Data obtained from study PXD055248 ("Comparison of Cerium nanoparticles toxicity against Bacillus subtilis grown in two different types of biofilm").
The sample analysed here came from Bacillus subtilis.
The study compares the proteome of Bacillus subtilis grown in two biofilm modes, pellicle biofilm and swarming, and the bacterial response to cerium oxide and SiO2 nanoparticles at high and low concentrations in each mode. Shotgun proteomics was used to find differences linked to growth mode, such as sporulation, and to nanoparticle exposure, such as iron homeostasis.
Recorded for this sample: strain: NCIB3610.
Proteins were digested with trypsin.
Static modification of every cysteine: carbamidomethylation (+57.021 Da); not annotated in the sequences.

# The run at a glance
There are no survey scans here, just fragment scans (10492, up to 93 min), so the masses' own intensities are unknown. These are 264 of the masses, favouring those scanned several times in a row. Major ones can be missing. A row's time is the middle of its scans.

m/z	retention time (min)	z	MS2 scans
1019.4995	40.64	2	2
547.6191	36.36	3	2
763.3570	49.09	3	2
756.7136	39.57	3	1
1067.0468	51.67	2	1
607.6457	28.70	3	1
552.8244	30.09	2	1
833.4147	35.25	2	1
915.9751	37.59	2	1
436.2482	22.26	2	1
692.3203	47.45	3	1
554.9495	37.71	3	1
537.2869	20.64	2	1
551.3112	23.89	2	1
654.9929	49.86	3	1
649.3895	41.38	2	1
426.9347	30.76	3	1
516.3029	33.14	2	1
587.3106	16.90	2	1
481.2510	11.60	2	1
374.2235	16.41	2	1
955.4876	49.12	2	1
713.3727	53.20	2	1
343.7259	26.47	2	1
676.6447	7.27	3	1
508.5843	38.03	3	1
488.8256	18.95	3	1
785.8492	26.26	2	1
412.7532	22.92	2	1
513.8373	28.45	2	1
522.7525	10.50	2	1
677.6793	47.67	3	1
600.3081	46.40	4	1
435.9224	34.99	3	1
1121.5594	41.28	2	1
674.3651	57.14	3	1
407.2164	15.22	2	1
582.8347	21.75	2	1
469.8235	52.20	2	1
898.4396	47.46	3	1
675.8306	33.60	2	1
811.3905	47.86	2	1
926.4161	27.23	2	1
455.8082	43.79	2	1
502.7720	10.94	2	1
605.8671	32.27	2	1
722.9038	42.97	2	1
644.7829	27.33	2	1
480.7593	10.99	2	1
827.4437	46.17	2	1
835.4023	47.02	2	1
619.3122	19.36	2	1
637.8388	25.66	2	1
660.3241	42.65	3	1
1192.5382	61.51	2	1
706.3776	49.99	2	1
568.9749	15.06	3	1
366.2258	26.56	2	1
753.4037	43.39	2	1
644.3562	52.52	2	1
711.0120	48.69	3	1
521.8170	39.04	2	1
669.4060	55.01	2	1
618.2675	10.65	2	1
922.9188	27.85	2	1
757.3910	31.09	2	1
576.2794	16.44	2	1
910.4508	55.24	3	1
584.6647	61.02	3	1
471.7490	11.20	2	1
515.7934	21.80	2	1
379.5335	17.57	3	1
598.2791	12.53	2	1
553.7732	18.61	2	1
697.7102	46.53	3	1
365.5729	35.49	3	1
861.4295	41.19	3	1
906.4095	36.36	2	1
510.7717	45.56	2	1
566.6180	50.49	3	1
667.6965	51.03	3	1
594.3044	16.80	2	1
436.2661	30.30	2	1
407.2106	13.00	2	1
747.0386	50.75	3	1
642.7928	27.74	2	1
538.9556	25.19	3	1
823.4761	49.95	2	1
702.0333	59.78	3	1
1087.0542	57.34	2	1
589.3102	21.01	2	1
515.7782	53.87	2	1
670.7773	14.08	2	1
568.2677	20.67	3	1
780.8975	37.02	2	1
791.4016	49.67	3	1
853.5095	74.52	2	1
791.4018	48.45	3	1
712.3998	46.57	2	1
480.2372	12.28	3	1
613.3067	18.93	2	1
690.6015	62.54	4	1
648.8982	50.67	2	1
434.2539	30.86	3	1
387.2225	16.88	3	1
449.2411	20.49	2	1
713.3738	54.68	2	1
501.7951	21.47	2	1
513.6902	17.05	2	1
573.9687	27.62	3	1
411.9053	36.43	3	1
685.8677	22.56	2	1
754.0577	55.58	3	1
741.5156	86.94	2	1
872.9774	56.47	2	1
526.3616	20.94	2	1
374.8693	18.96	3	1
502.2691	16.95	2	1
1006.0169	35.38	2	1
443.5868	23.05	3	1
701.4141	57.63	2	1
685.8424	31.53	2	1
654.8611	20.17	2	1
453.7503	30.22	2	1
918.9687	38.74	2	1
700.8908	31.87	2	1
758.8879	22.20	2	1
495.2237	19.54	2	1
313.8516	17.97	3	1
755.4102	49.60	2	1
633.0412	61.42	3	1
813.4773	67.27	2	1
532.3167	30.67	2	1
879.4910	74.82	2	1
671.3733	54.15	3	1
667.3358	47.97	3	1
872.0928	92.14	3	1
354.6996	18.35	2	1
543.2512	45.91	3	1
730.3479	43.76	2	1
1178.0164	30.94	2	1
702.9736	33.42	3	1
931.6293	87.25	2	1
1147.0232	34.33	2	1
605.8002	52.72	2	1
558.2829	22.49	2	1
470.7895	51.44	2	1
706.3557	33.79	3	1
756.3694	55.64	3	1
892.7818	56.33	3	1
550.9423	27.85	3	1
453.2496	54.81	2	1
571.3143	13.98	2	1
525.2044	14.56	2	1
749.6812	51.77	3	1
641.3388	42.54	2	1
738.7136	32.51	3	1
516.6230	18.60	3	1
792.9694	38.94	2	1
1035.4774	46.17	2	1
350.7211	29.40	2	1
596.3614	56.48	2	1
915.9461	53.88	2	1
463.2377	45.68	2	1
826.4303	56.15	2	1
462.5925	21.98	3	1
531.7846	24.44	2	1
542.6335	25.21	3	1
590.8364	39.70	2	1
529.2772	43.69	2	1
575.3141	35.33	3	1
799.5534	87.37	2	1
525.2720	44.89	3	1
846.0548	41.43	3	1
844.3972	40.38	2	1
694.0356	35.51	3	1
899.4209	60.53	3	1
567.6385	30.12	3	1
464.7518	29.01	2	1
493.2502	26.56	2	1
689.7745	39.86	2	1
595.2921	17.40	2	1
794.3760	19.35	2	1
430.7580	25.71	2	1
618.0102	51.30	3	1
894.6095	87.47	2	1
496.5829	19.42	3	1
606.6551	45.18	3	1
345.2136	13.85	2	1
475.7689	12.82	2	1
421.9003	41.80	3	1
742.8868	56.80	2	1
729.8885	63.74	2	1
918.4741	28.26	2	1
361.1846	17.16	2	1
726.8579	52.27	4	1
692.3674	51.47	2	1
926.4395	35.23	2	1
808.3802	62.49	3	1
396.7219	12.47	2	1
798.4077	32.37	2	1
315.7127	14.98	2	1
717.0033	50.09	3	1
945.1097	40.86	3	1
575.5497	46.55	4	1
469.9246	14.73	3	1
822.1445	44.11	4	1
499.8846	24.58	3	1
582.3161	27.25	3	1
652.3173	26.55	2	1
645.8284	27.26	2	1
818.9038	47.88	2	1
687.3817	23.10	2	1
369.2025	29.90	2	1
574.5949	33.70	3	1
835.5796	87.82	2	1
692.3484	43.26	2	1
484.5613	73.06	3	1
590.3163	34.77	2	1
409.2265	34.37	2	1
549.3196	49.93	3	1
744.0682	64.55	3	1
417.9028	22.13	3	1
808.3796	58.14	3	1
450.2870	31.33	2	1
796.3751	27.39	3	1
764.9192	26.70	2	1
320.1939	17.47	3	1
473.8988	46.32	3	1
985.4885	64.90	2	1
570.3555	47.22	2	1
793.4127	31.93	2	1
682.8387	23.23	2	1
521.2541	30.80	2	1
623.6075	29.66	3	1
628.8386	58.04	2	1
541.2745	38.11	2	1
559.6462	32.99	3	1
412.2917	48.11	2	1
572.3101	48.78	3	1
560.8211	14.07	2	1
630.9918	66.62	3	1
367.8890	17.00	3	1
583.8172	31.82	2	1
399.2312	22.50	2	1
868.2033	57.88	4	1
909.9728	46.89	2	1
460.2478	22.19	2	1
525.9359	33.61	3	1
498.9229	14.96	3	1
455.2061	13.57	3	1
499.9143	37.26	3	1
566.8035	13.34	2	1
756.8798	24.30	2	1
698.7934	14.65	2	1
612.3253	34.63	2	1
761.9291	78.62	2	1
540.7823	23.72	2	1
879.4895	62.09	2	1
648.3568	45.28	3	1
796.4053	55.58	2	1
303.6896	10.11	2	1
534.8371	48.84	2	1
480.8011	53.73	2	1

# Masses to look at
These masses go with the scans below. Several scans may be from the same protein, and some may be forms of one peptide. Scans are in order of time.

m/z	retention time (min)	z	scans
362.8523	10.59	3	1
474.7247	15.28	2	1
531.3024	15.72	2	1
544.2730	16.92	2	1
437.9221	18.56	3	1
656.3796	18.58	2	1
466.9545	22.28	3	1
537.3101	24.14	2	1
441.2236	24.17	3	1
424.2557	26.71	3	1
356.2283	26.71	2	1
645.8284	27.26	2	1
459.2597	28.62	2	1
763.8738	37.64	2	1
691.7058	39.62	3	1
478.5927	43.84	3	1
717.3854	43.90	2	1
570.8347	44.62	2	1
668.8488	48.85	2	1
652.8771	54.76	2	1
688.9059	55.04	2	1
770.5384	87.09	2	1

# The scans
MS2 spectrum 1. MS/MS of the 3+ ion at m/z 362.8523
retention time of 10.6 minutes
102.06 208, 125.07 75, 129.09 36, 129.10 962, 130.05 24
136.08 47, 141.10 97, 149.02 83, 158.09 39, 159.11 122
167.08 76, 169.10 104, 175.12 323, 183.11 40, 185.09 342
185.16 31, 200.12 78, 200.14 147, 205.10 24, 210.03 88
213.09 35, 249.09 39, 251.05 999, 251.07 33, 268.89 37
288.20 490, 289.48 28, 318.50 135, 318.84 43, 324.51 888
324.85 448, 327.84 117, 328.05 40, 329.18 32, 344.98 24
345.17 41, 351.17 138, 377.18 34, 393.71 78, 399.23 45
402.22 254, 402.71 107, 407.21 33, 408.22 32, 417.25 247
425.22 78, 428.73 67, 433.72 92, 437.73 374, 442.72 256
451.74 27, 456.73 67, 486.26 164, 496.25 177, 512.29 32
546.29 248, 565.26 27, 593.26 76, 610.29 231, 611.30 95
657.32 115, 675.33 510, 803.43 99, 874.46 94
Annotation: y1+ 175.12 | y2+ 288.20 | y3+ 417.25 | y4+ 546.29 | y5+ 675.33 | y6+ 803.43 | y6++ 402.22 | y7+ 874.46 | y7++ 437.73 | y8++ 486.26 | b2+ 213.09 | b8++ 456.73 | y1-NH3+ 158.09 | y3-H2O+ 399.23 | y3-H2O++ 200.12 | y5-H2O+ 657.32 | y6-NH3++ 393.71 | y7-H2O++ 428.73 | a2+ 185.09 | int AKE 329.18 | imm E 102.06
Possible identities: {"DPAKEEELR": "99%"}

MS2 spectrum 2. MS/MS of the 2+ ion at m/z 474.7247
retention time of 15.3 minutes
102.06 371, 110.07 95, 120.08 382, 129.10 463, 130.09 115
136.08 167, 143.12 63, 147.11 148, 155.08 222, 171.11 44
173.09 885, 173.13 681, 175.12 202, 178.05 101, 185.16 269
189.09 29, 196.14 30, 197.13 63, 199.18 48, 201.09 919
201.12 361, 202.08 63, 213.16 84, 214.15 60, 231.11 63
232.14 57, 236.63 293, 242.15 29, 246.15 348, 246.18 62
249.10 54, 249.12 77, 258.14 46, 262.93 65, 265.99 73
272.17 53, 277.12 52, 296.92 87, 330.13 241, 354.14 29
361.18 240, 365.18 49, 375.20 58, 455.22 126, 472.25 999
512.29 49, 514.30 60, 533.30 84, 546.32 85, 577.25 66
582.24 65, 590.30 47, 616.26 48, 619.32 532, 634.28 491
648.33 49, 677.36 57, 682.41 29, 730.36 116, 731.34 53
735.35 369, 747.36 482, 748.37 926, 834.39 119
Annotation: y1+ 175.12 | y2+ 246.15 | y3+ 375.20 | y4+ 472.25 | y4++ 236.63 | y5+ 619.32 | y6+ 748.37 | b2+ 201.09 | b3+ 330.13 | y4-NH3+ 455.22 | y6-H2O+ 730.36 | y6-NH3+ 731.34 | a2+ 173.09 | int EF-CO 249.12 | int EF 277.12 | imm E 102.06 | imm F 120.08
Possible identities: {"AEEFPEAR": "99%"}

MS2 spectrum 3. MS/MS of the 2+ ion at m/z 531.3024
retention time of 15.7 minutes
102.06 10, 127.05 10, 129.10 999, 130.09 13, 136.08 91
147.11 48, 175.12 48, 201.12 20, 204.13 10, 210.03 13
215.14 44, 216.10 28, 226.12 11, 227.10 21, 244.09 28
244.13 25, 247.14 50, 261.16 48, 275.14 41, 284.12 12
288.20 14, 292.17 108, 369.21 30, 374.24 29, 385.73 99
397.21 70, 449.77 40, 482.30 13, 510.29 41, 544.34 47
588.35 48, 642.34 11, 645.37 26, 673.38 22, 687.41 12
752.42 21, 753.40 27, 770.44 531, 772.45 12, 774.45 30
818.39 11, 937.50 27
Annotation: y1+ 147.11 | y2+ 261.16 | y3+ 374.24 | y5+ 544.34 | y6+ 673.38 | y7+ 770.44 | y7++ 385.73 | y8++ 449.77 | b2+ 292.17 | y1-H2O+ 129.10 | y1-NH3+ 130.09 | y2-NH3+ 244.13 | y7-H2O+ 752.42 | y7-NH3+ 753.40 | b2-NH3+ 275.14 | int PE 227.10 | int PEG 284.12 | int PEGL 397.21 | imm E 102.06 | imm Y 136.08
Possible identities: {"YKPEGLINK": "99%"}

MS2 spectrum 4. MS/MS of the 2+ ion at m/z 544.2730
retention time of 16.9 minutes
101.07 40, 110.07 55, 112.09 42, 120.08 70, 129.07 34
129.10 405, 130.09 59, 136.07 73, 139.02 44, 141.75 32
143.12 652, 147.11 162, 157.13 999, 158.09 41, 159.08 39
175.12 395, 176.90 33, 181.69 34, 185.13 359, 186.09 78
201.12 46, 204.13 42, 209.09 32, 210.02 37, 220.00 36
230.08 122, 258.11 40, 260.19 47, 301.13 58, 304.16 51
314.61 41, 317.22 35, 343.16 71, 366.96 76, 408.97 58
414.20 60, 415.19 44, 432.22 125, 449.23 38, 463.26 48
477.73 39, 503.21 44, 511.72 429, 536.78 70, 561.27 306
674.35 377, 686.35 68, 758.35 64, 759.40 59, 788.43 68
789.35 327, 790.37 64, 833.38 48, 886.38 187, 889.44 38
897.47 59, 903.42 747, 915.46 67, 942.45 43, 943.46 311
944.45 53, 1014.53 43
Annotation: y1+ 175.12 | y2+ 304.16 | y3+ 432.22 | y4+ 561.27 | y5+ 674.35 | y7+ 903.42 | b2+ 185.13 | b4+ 414.20 | y1-NH3+ 158.09 | y3-NH3+ 415.19 | y7-NH3+ 886.38 | a2+ 157.13 | int ND 230.08 | int EQ 258.11 | imm Q 101.07 | imm R-NH3 112.09
Possible identities: {"ALNDLEQER": "99%"}

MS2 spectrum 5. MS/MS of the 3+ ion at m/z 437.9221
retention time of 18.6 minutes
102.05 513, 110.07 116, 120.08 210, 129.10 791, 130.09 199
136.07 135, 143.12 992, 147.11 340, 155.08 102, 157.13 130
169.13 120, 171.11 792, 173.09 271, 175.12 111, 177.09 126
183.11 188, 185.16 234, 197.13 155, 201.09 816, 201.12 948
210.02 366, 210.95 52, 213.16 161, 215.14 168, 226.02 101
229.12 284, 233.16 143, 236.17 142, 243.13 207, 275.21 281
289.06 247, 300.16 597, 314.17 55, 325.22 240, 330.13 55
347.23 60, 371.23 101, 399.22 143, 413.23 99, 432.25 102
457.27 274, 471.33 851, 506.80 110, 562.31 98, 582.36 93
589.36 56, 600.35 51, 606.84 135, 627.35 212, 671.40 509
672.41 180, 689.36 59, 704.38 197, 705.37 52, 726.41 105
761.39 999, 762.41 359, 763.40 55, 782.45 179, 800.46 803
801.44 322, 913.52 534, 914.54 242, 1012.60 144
Annotation: y1+ 147.11 | y2+ 275.21 | y4+ 471.33 | y4++ 236.17 | y6+ 671.40 | y7+ 800.46 | y8+ 913.52 | y8++ 457.27 | y9+ 1012.60 | y9++ 506.80 | y11++ 606.84 | b2+ 171.11 | b3+ 300.16 | b4+ 399.22 | y1-H2O+ 129.10 | y1-NH3+ 130.09 | y5-H2O+ 582.36 | y7-H2O+ 782.45 | y10-H2O++ 562.31 | a2+ 143.12 | a4+ 371.23 | parent-NH3+++ 432.25 | int PV-CO 169.13 | int AE-CO 173.09 | int VI-CO 185.16 | int PV 197.13 | int AE 201.09 | int EV-CO 201.12 | int VI 213.16 | int IE-CO 215.14 | int EV 229.12 | int IE 243.13 | int IEA 314.17 | int PVK 325.22 | int EAE 330.13 | imm E 102.05
Possible identities: {"VAEVIEAEPVKK": "99%"}

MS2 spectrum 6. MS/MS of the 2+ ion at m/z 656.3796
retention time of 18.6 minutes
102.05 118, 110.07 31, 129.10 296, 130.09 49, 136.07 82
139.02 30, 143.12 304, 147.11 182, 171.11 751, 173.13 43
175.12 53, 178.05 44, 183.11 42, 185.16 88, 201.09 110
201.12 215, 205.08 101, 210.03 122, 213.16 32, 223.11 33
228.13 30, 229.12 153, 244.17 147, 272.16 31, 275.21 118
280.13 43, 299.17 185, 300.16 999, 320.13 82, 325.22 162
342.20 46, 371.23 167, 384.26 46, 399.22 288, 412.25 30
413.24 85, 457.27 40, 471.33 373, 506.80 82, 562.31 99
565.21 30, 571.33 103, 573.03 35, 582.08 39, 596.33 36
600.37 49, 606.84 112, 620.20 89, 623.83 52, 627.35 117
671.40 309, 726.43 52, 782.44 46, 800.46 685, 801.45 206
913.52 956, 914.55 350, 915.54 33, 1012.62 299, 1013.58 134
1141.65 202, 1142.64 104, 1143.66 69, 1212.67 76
The same neutral mass as scan 5, at another charge and at about the same time. Shared peaks include scan 5's y4+, y6+, y7+, y8+, y8++, y9+, y9++ and y11++.
Annotation: y1+ 147.11 | y2+ 275.21 | y4+ 471.33 | y5+ 600.37 | y6+ 671.40 | y7+ 800.46 | y8+ 913.52 | y8++ 457.27 | y9+ 1012.62 | y9++ 506.80 | y10+ 1141.65 | y10++ 571.33 | y11+ 1212.67 | y11++ 606.84 | b2+ 171.11 | b3+ 300.16 | b4+ 399.22 | y1-H2O+ 129.10 | y1-NH3+ 130.09 | y7-H2O+ 782.44 | y10-H2O++ 562.31 | a2+ 143.12 | a3+ 272.16 | a4+ 371.23 | int VI-CO 185.16 | int AE 201.09 | int EV-CO 201.12 | int VI 213.16 | int EV 229.12 | int PVK 325.22 | int EVI 342.20 | int AEVI 413.24 | imm E 102.05
Possible identities: {"VAEVIEAEPVKK": "99%"}

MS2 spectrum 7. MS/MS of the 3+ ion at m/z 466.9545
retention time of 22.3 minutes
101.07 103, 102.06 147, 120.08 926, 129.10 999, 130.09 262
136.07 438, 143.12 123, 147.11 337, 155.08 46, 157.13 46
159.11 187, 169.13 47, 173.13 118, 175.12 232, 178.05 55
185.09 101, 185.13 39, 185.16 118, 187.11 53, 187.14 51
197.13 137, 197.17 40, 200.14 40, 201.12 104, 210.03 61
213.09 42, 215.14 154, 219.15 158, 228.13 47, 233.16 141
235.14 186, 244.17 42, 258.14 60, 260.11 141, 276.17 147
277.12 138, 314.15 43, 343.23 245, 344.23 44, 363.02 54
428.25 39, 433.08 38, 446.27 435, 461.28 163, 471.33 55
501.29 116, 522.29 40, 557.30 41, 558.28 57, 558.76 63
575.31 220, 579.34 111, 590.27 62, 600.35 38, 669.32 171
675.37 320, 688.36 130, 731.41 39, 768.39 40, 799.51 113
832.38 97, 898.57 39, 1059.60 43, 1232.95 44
Annotation: y1+ 147.11 | y3+ 343.23 | y4+ 471.33 | y7+ 799.51 | y8+ 898.57 | y10++ 579.34 | b4+ 501.29 | b5+ 600.35 | y1-H2O+ 129.10 | y1-NH3+ 130.09 | parent-NH3+++ 461.28
Possible identities: {"KLVCVTNLKPVK": "99%"}

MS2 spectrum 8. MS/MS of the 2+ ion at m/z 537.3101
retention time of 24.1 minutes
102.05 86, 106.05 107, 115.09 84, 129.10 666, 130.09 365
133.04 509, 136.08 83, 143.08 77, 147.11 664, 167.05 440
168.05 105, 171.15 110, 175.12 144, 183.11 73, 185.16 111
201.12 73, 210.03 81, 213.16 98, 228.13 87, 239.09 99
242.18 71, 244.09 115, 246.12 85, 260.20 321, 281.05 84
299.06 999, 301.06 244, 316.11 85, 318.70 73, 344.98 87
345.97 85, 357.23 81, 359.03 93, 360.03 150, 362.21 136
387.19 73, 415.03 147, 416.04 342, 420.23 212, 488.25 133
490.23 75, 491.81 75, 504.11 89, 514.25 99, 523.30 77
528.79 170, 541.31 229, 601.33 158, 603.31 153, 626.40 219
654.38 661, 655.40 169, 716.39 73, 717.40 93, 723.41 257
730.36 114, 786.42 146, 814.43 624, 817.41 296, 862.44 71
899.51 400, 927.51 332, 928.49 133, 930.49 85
Annotation: y1+ 147.11 | y2+ 260.20 | y3+ 420.23 | y6+ 717.40 | b3+ 357.23 | b5+ 541.31 | b7+ 814.43 | b8+ 927.51 | y1-H2O+ 129.10 | y1-NH3+ 130.09 | y7-H2O+ 786.42 | y8-H2O+ 899.51 | b5-H2O+ 523.30 | b6-H2O++ 318.70 | parent-NH3++ 528.79 | imm C(cam) 133.04
Possible identities: {"RLSPSLCLK": "99%"}

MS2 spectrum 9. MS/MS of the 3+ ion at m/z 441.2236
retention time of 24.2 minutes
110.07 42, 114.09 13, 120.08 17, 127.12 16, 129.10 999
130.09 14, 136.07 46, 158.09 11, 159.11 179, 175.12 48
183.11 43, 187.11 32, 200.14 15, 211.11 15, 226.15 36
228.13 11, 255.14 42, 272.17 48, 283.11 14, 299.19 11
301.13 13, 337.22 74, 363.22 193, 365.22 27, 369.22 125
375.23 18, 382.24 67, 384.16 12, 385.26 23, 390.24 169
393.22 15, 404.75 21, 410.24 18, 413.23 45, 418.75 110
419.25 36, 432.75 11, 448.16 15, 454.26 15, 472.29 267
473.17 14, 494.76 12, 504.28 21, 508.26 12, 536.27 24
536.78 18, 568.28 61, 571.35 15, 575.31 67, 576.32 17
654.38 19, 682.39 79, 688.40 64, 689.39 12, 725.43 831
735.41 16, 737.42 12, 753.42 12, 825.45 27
Annotation: y1+ 175.12 | y3+ 375.23 | y4+ 504.28 | y5+ 575.31 | y6+ 688.40 | y7+ 825.45 | y7++ 413.23 | y8++ 494.76 | y9++ 568.28 | b2+ 187.11 | y1-NH3+ 158.09 | a2+ 159.11 | imm H 110.07 | imm Y 136.07
Possible identities: {"SVM(+15.99)YHLAESLR": "99%"}

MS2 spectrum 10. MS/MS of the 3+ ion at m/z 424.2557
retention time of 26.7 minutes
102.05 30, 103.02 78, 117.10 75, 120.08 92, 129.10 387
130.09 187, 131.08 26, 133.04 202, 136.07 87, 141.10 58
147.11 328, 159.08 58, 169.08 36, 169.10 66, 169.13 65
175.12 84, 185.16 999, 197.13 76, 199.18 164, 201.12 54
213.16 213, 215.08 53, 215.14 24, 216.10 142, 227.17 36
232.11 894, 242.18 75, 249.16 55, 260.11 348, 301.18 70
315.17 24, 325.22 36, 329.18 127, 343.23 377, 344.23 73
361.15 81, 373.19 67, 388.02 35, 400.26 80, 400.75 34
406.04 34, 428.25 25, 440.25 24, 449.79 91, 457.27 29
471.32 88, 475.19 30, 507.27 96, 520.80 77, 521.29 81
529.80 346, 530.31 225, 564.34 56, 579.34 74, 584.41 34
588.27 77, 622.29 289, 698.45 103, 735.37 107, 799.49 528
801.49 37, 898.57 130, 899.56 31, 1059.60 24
Against scan 7, this peptide measures about 128.10 Da lighter. Recurring here: that scan's y1+, y3+, y4+, y7+, y8+ and y10++. Shifted by that mass: scan 7's b4+ to 373.19 (b3+ here).
Annotation: y1+ 147.11 | y3+ 343.23 | y4+ 471.32 | y5+ 584.41 | y6+ 698.45 | y7+ 799.49 | y7++ 400.26 | y8+ 898.57 | y8++ 449.79 | y9++ 529.80 | y10++ 579.34 | b2+ 213.16 | b3+ 373.19 | y1-H2O+ 129.10 | y1-NH3+ 130.09 | y3-H2O+ 325.22 | y9-H2O++ 520.80 | y9-NH3++ 521.29 | a2+ 185.16 | int PV-CO 169.13 | int PV 197.13 | int VT 201.12 | int TN 216.10 | int VC-CO 232.11 | int LK 242.18 | int VC 260.11 | int TNL 329.18 | int CVT 361.15 | int TNLK 457.27 | int CVTN 475.19 | imm C(cam) 133.04
Possible identities: {"LVCVTNLKPVK": "99%"}

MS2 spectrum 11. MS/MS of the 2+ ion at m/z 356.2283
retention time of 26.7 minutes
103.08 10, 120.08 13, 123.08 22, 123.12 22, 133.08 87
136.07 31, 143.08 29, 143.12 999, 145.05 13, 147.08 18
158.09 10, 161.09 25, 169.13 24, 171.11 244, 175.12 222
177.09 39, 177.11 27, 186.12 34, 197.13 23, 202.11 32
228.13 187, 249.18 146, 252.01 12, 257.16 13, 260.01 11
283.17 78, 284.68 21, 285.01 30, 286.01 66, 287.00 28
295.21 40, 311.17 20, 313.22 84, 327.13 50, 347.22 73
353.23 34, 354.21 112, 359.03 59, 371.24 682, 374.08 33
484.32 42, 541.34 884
Annotation: y1+ 175.12 | y3+ 371.24 | y4+ 484.32 | y5+ 541.34 | b2+ 171.11 | b3+ 228.13 | y1-NH3+ 158.09 | y2-NH3+ 257.16 | y3-H2O+ 353.23 | y3-NH3+ 354.21 | a2+ 143.12 | parent-H2O++ 347.22 | int PV-CO 169.13 | int PV 197.13
Possible identities: {"GLGIPVR": "95%"}

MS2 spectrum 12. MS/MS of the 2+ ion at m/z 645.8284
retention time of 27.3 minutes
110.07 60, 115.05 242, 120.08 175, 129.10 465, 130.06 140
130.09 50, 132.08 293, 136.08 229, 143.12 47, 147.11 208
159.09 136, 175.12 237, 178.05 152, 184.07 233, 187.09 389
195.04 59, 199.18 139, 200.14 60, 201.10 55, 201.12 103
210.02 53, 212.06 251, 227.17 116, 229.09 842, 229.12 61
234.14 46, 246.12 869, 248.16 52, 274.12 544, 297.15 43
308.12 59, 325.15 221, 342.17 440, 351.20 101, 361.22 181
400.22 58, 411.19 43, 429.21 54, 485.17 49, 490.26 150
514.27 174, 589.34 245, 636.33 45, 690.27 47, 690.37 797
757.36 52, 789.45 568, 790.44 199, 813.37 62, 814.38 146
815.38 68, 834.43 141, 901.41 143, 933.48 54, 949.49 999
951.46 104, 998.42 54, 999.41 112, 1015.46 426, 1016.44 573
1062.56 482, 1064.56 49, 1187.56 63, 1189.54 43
Annotation: y1+ 175.12 | y3+ 361.22 | y4+ 490.26 | y5+ 589.34 | y6+ 690.37 | y7+ 789.45 | y8+ 949.49 | y9+ 1062.56 | b2+ 229.09 | b3+ 342.17 | b2-NH3+ 212.06 | b3-NH3+ 325.15 | b4-NH3+ 485.17 | a2+ 201.10 | int VT 201.12 | int VE 229.12
Possible identities: {"NNLCVTVESVR": "99%"}

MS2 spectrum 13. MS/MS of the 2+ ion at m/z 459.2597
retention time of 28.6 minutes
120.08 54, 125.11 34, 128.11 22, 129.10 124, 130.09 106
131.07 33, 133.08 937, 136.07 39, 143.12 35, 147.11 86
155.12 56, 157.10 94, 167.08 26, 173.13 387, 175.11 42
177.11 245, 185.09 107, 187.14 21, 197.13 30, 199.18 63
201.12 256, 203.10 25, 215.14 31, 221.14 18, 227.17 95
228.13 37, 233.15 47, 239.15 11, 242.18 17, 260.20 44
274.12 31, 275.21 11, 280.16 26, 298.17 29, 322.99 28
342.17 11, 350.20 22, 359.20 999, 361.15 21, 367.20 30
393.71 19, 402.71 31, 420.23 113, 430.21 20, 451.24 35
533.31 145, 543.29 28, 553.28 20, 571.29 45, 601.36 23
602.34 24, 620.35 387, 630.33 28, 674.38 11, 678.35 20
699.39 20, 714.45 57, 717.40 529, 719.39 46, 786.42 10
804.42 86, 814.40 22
Relative to scan 8, the neutral mass is about 156.10 Da lighter. Shared peaks include that scan's y1+, y2+, y3+ and y6+. Shifted by that mass: scan 8's b3+ to 201.12 (b2+ here).
Annotation: y1+ 147.11 | y2+ 260.20 | y3+ 420.23 | y4+ 533.31 | y5+ 620.35 | y6+ 717.40 | y6++ 359.20 | y7+ 804.42 | y7++ 402.71 | b2+ 201.12 | b3+ 298.17 | y1-H2O+ 129.10 | y1-NH3+ 130.09 | y5-H2O+ 602.34 | y6-H2O+ 699.39 | y6-H2O++ 350.20 | y7-H2O+ 786.42 | y7-H2O++ 393.71 | b3-H2O+ 280.16 | b4-H2O+ 367.20 | a2+ 173.13 | int SP-CO 157.10 | int SP-H2O 167.08 | int SP 185.09 | int LC 274.12 | int SLC 361.15 | int PSLCL 571.29
Possible identities: {"LSPSLCLK": "99%"}

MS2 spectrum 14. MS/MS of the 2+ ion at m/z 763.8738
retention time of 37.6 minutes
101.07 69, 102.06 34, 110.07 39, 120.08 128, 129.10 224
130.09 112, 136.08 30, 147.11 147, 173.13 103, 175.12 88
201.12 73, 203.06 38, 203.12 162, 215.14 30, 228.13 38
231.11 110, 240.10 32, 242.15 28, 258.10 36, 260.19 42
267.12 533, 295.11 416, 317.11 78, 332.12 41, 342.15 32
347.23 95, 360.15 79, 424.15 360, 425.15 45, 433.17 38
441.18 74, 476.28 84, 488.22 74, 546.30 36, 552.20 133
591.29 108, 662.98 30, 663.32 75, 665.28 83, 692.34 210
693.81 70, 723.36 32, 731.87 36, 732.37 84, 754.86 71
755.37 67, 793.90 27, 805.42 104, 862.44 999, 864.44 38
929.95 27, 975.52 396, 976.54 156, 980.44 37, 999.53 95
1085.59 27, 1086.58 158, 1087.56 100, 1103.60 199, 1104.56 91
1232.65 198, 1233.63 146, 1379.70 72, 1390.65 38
Annotation: y1+ 147.11 | y2+ 260.19 | y3+ 347.23 | y4+ 476.28 | y5+ 591.29 | y6+ 692.34 | y7+ 805.42 | y8+ 862.44 | y9+ 975.52 | y10+ 1103.60 | y11+ 1232.65 | y12+ 1379.70 | b2+ 295.11 | b3+ 424.15 | b4+ 552.20 | b5+ 665.28 | y1-H2O+ 129.10 | y1-NH3+ 130.09 | y10-H2O+ 1085.59 | y10-NH3+ 1086.58 | b3-CH4SO+ 360.15 | a2+ 267.12 | parent-CH4SO++ 731.87 | parent-H2O++ 754.86 | parent-NH3++ 755.37 | int SL-CO 173.13 | int SL 201.12 | int IT 215.14 | int EQ-H2O 240.10 | int QL 242.15 | int EQ 258.10 | imm E 102.06 | imm F 120.08
Possible identities: {"M(+15.99)FEQLGITDESLK": "99%"}

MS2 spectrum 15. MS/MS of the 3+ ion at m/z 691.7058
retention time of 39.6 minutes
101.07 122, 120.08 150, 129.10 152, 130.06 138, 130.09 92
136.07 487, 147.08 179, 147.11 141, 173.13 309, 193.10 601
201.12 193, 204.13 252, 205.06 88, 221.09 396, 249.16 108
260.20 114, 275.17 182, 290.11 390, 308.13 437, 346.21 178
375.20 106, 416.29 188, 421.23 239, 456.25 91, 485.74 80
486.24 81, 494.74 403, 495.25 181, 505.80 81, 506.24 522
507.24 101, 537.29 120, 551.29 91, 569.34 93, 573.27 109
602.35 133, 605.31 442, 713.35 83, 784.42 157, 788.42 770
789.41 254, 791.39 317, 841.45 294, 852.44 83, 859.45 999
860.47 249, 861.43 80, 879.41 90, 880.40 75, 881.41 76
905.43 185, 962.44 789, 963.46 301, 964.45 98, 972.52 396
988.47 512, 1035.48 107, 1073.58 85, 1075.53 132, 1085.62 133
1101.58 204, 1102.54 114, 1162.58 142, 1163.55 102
Annotation: y1+ 147.11 | y2+ 260.20 | y4+ 416.29 | y6+ 602.35 | y8+ 788.42 | y9+ 859.45 | y10+ 972.52 | y11+ 1085.62 | b4+ 456.25 | b5+ 569.34 | b7+ 784.42 | b8+ 841.45 | b8++ 421.23 | b9+ 988.47 | b9++ 494.74 | b10+ 1101.58 | b10++ 551.29 | y1-H2O+ 129.10 | y1-NH3+ 130.09 | b9-H2O++ 485.74 | b9-NH3++ 486.24 | a10+ 1073.58 | imm Q 101.07
Possible identities: {"LRGELSQGM(+15.99)ILAGEADGVLK": "99%"}

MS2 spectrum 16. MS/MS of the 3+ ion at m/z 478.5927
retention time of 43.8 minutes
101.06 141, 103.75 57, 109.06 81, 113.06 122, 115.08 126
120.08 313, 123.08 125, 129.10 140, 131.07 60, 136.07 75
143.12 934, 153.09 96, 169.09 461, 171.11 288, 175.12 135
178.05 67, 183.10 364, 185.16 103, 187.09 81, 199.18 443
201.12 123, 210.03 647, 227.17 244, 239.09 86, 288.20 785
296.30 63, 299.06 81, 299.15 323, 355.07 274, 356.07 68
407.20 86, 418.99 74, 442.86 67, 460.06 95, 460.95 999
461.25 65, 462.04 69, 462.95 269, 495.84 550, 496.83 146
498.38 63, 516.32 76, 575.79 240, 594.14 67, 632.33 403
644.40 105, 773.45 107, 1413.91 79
Annotation: y1+ 175.12 | y2+ 288.20 | y4+ 516.32 | y5+ 644.40 | y6+ 773.45 | y9++ 575.79 | y10++ 632.33 | b2+ 171.11 | a2+ 143.12 | imm F 120.08
Possible identities: {"AVIDDFEKLDIR": "99%"}

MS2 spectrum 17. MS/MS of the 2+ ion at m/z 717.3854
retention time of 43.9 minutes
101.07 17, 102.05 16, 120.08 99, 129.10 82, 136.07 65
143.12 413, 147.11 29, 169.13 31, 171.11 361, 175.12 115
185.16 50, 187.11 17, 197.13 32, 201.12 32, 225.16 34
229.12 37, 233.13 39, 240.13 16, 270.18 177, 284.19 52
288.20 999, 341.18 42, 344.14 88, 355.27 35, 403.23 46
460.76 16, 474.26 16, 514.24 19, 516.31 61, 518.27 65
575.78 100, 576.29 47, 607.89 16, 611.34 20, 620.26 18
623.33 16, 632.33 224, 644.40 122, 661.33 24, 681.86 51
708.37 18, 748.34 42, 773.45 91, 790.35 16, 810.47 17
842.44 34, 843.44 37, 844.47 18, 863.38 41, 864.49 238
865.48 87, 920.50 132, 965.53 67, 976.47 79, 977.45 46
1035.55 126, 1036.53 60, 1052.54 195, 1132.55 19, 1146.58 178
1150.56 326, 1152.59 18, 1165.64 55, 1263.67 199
Same neutral mass as scan 16, at another charge and at about the same time. Recurring here: that scan's b2+, y1+, y2+, y4+, y5+, y6+, y9++ and y10++.
Annotation: y1+ 175.12 | y2+ 288.20 | y3+ 403.23 | y4+ 516.31 | y5+ 644.40 | y6+ 773.45 | y7+ 920.50 | y7++ 460.76 | y8+ 1035.55 | y8++ 518.27 | y9+ 1150.56 | y9++ 575.78 | y10+ 1263.67 | y10++ 632.33 | y11++ 681.86 | b2+ 171.11 | b3+ 284.19 | b5+ 514.24 | b6+ 661.33 | b7+ 790.35 | b10+ 1146.58 | y9-H2O+ 1132.55 | y10-H2O++ 623.33 | a2+ 143.12 | parent-H2O++ 708.37 | int ID-CO 201.12 | int ID 229.12 | int IDD 344.14 | imm E 102.05 | imm F 120.08
Possible identities: {"AVIDDFEKLDIR": "99%"}

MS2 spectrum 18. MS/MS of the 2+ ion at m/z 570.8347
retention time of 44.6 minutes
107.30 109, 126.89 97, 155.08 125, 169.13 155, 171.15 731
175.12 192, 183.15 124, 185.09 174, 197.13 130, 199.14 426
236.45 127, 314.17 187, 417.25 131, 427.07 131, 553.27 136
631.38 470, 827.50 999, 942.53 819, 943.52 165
Annotation: y1+ 175.12 | y3+ 417.25 | y5+ 631.38 | y7+ 827.50 | y8+ 942.53 | b2+ 199.14 | b3+ 314.17 | a2+ 171.15 | int PV-CO 169.13 | int PV 197.13
Possible identities: {"VVDPVTLIER": "99%"}

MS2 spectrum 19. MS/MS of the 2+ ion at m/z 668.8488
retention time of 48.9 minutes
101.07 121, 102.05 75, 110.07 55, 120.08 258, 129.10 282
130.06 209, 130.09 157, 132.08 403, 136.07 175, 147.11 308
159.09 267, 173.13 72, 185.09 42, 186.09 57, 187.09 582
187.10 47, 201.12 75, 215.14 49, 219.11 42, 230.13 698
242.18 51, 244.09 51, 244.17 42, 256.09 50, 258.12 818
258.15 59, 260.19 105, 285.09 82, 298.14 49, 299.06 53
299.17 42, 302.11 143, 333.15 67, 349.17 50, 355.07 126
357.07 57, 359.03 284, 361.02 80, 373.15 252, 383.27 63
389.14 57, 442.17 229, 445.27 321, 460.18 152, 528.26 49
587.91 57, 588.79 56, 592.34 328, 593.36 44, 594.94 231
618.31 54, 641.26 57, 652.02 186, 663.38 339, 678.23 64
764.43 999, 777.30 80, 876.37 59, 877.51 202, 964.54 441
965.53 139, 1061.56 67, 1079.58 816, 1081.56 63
Annotation: y1+ 147.11 | y2+ 260.19 | y4+ 445.27 | y5+ 592.34 | y6+ 663.38 | y7+ 764.43 | y8+ 877.51 | y9+ 964.54 | y10+ 1079.58 | b2+ 258.12 | b3+ 373.15 | b4+ 460.18 | y1-H2O+ 129.10 | y1-NH3+ 130.09 | y2-H2O+ 242.18 | y10-H2O+ 1061.56 | b4-H2O+ 442.17 | a2+ 230.13 | int SI-CO 173.13 | int GQ 186.09 | int SI 201.12 | int IT 215.14 | int AF 219.11 | int GQL 299.17 | int WD 302.11 | int FGQ 333.15 | int WDS 389.14 | imm Q 101.07 | imm F 120.08 | imm W 159.09
Possible identities: {"AWDSITAFGQLK": "99%"}

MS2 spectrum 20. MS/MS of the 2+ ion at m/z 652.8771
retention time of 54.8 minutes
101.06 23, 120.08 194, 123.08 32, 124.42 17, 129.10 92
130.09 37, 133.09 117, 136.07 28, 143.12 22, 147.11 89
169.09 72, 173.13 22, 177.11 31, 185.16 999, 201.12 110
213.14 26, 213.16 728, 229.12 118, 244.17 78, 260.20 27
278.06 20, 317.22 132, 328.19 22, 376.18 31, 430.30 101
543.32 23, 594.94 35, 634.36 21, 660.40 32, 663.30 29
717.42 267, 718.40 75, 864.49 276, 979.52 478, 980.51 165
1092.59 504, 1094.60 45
Annotation: y1+ 147.11 | y2+ 260.20 | y3+ 317.22 | y4+ 430.30 | y6+ 660.40 | y7+ 717.42 | y8+ 864.49 | y9+ 979.52 | y10+ 1092.59 | b2+ 213.16 | y1-H2O+ 129.10 | y1-NH3+ 130.09 | a2+ 185.16 | int ID-CO 201.12 | int ID 229.12 | int VID 328.19 | imm F 120.08
Possible identities: {"LVIDFGTEIGIK": "99%"}

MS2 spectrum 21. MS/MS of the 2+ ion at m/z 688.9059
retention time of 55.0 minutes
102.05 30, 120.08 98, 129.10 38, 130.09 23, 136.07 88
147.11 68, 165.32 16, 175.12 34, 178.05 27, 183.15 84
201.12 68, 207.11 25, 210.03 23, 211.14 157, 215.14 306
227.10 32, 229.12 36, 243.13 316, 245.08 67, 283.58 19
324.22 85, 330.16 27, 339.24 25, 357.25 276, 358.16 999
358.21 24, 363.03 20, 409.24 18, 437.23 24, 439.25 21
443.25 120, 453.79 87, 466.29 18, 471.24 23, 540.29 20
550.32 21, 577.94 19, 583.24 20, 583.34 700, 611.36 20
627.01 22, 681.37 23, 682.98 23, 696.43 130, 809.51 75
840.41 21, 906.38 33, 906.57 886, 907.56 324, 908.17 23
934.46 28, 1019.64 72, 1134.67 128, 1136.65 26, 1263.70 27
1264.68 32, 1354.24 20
Annotation: y1+ 147.11 | y3+ 357.25 | y5+ 583.34 | y6+ 696.43 | y7+ 809.51 | y8+ 906.57 | y8++ 453.79 | y9+ 1019.64 | y10+ 1134.67 | y11+ 1263.70 | b2+ 243.13 | b3+ 358.16 | b4+ 471.24 | b6+ 681.37 | y1-H2O+ 129.10 | y1-NH3+ 130.09 | a2+ 215.14 | a3+ 330.16 | a4+ 443.25 | int LP-CO 183.15 | int DL-CO 201.12 | int LP 211.14 | int DL 229.12 | int ED 245.08 | int LPI 324.22 | int IPEP 437.23 | int DLPI 439.25 | int PIIPE 550.32 | imm E 102.05
Possible identities: {"LEDLPIIPEPLK": "99%"}

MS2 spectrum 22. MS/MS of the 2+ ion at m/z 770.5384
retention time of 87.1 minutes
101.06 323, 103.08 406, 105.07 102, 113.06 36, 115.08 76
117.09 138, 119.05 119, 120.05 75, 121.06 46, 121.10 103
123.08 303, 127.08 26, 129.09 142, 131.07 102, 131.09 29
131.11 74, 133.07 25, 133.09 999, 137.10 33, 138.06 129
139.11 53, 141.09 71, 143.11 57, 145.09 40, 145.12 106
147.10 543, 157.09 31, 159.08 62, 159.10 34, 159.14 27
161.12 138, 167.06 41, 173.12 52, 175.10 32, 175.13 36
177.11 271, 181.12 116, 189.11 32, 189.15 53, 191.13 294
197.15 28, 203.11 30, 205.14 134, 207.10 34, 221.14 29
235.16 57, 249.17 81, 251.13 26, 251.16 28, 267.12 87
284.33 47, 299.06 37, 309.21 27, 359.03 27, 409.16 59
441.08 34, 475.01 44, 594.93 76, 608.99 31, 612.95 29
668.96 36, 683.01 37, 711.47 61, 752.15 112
Annotation: no assignments
Possible identities: none found

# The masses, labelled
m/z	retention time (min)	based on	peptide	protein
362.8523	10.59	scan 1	DPAKEEELR	metG
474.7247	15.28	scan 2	AEEFPEAR	csaA
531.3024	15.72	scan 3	YKPEGLINK	csaA
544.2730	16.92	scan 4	ALNDLEQER	mntC
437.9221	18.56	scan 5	VAEVIEAEPVKK	metG
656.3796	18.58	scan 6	VAEVIEAEPVKK	metG
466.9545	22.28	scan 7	KLVCVTNLKPVK	metG
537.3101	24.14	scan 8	RLSPSLCLK	mntC
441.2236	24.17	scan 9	SVM(+15.99)YHLAESLR	metG
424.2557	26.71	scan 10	LVCVTNLKPVK	metG
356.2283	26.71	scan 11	GLGIPVR	mntC
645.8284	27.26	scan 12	NNLCVTVESVR	mntC
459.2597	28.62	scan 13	LSPSLCLK	mntC
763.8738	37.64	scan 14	M(+15.99)FEQLGITDESLK	metG
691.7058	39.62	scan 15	LRGELSQGM(+15.99)ILAGEADGVLK	metG
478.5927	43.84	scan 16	AVIDDFEKLDIR	csaA
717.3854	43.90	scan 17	AVIDDFEKLDIR	csaA
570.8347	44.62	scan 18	VVDPVTLIER	metG
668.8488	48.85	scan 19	AWDSITAFGQLK	metG
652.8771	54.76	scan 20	LVIDFGTEIGIK	csaA
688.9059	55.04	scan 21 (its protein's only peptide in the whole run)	LEDLPIIPEPLK	topB (rests on one peptide)
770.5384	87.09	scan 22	no label	-

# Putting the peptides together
- Scans 1, 5, 6, 7, 9, 10, 14, 15, 18 and 19: 9 peptides of Methionine--tRNA ligase (metG, P37465). These scans cover residues 319-328, 449-468, 485-509, 572-583 and 618-649 of its 664 residues.
- Scans 2, 3, 16, 17 and 20: 4 peptides of Probable chaperone CsaA (csaA, P37584). These scans cover residues 2-13, 20-27, 33-44 and 54-62 of its 110 residues.
- Scans 4, 8, 11, 12 and 13: 5 peptides of Manganese transport system membrane protein MntC (mntC, O35024). These scans cover residues 178-184, 312-322 and 326-343 of its 435 residues.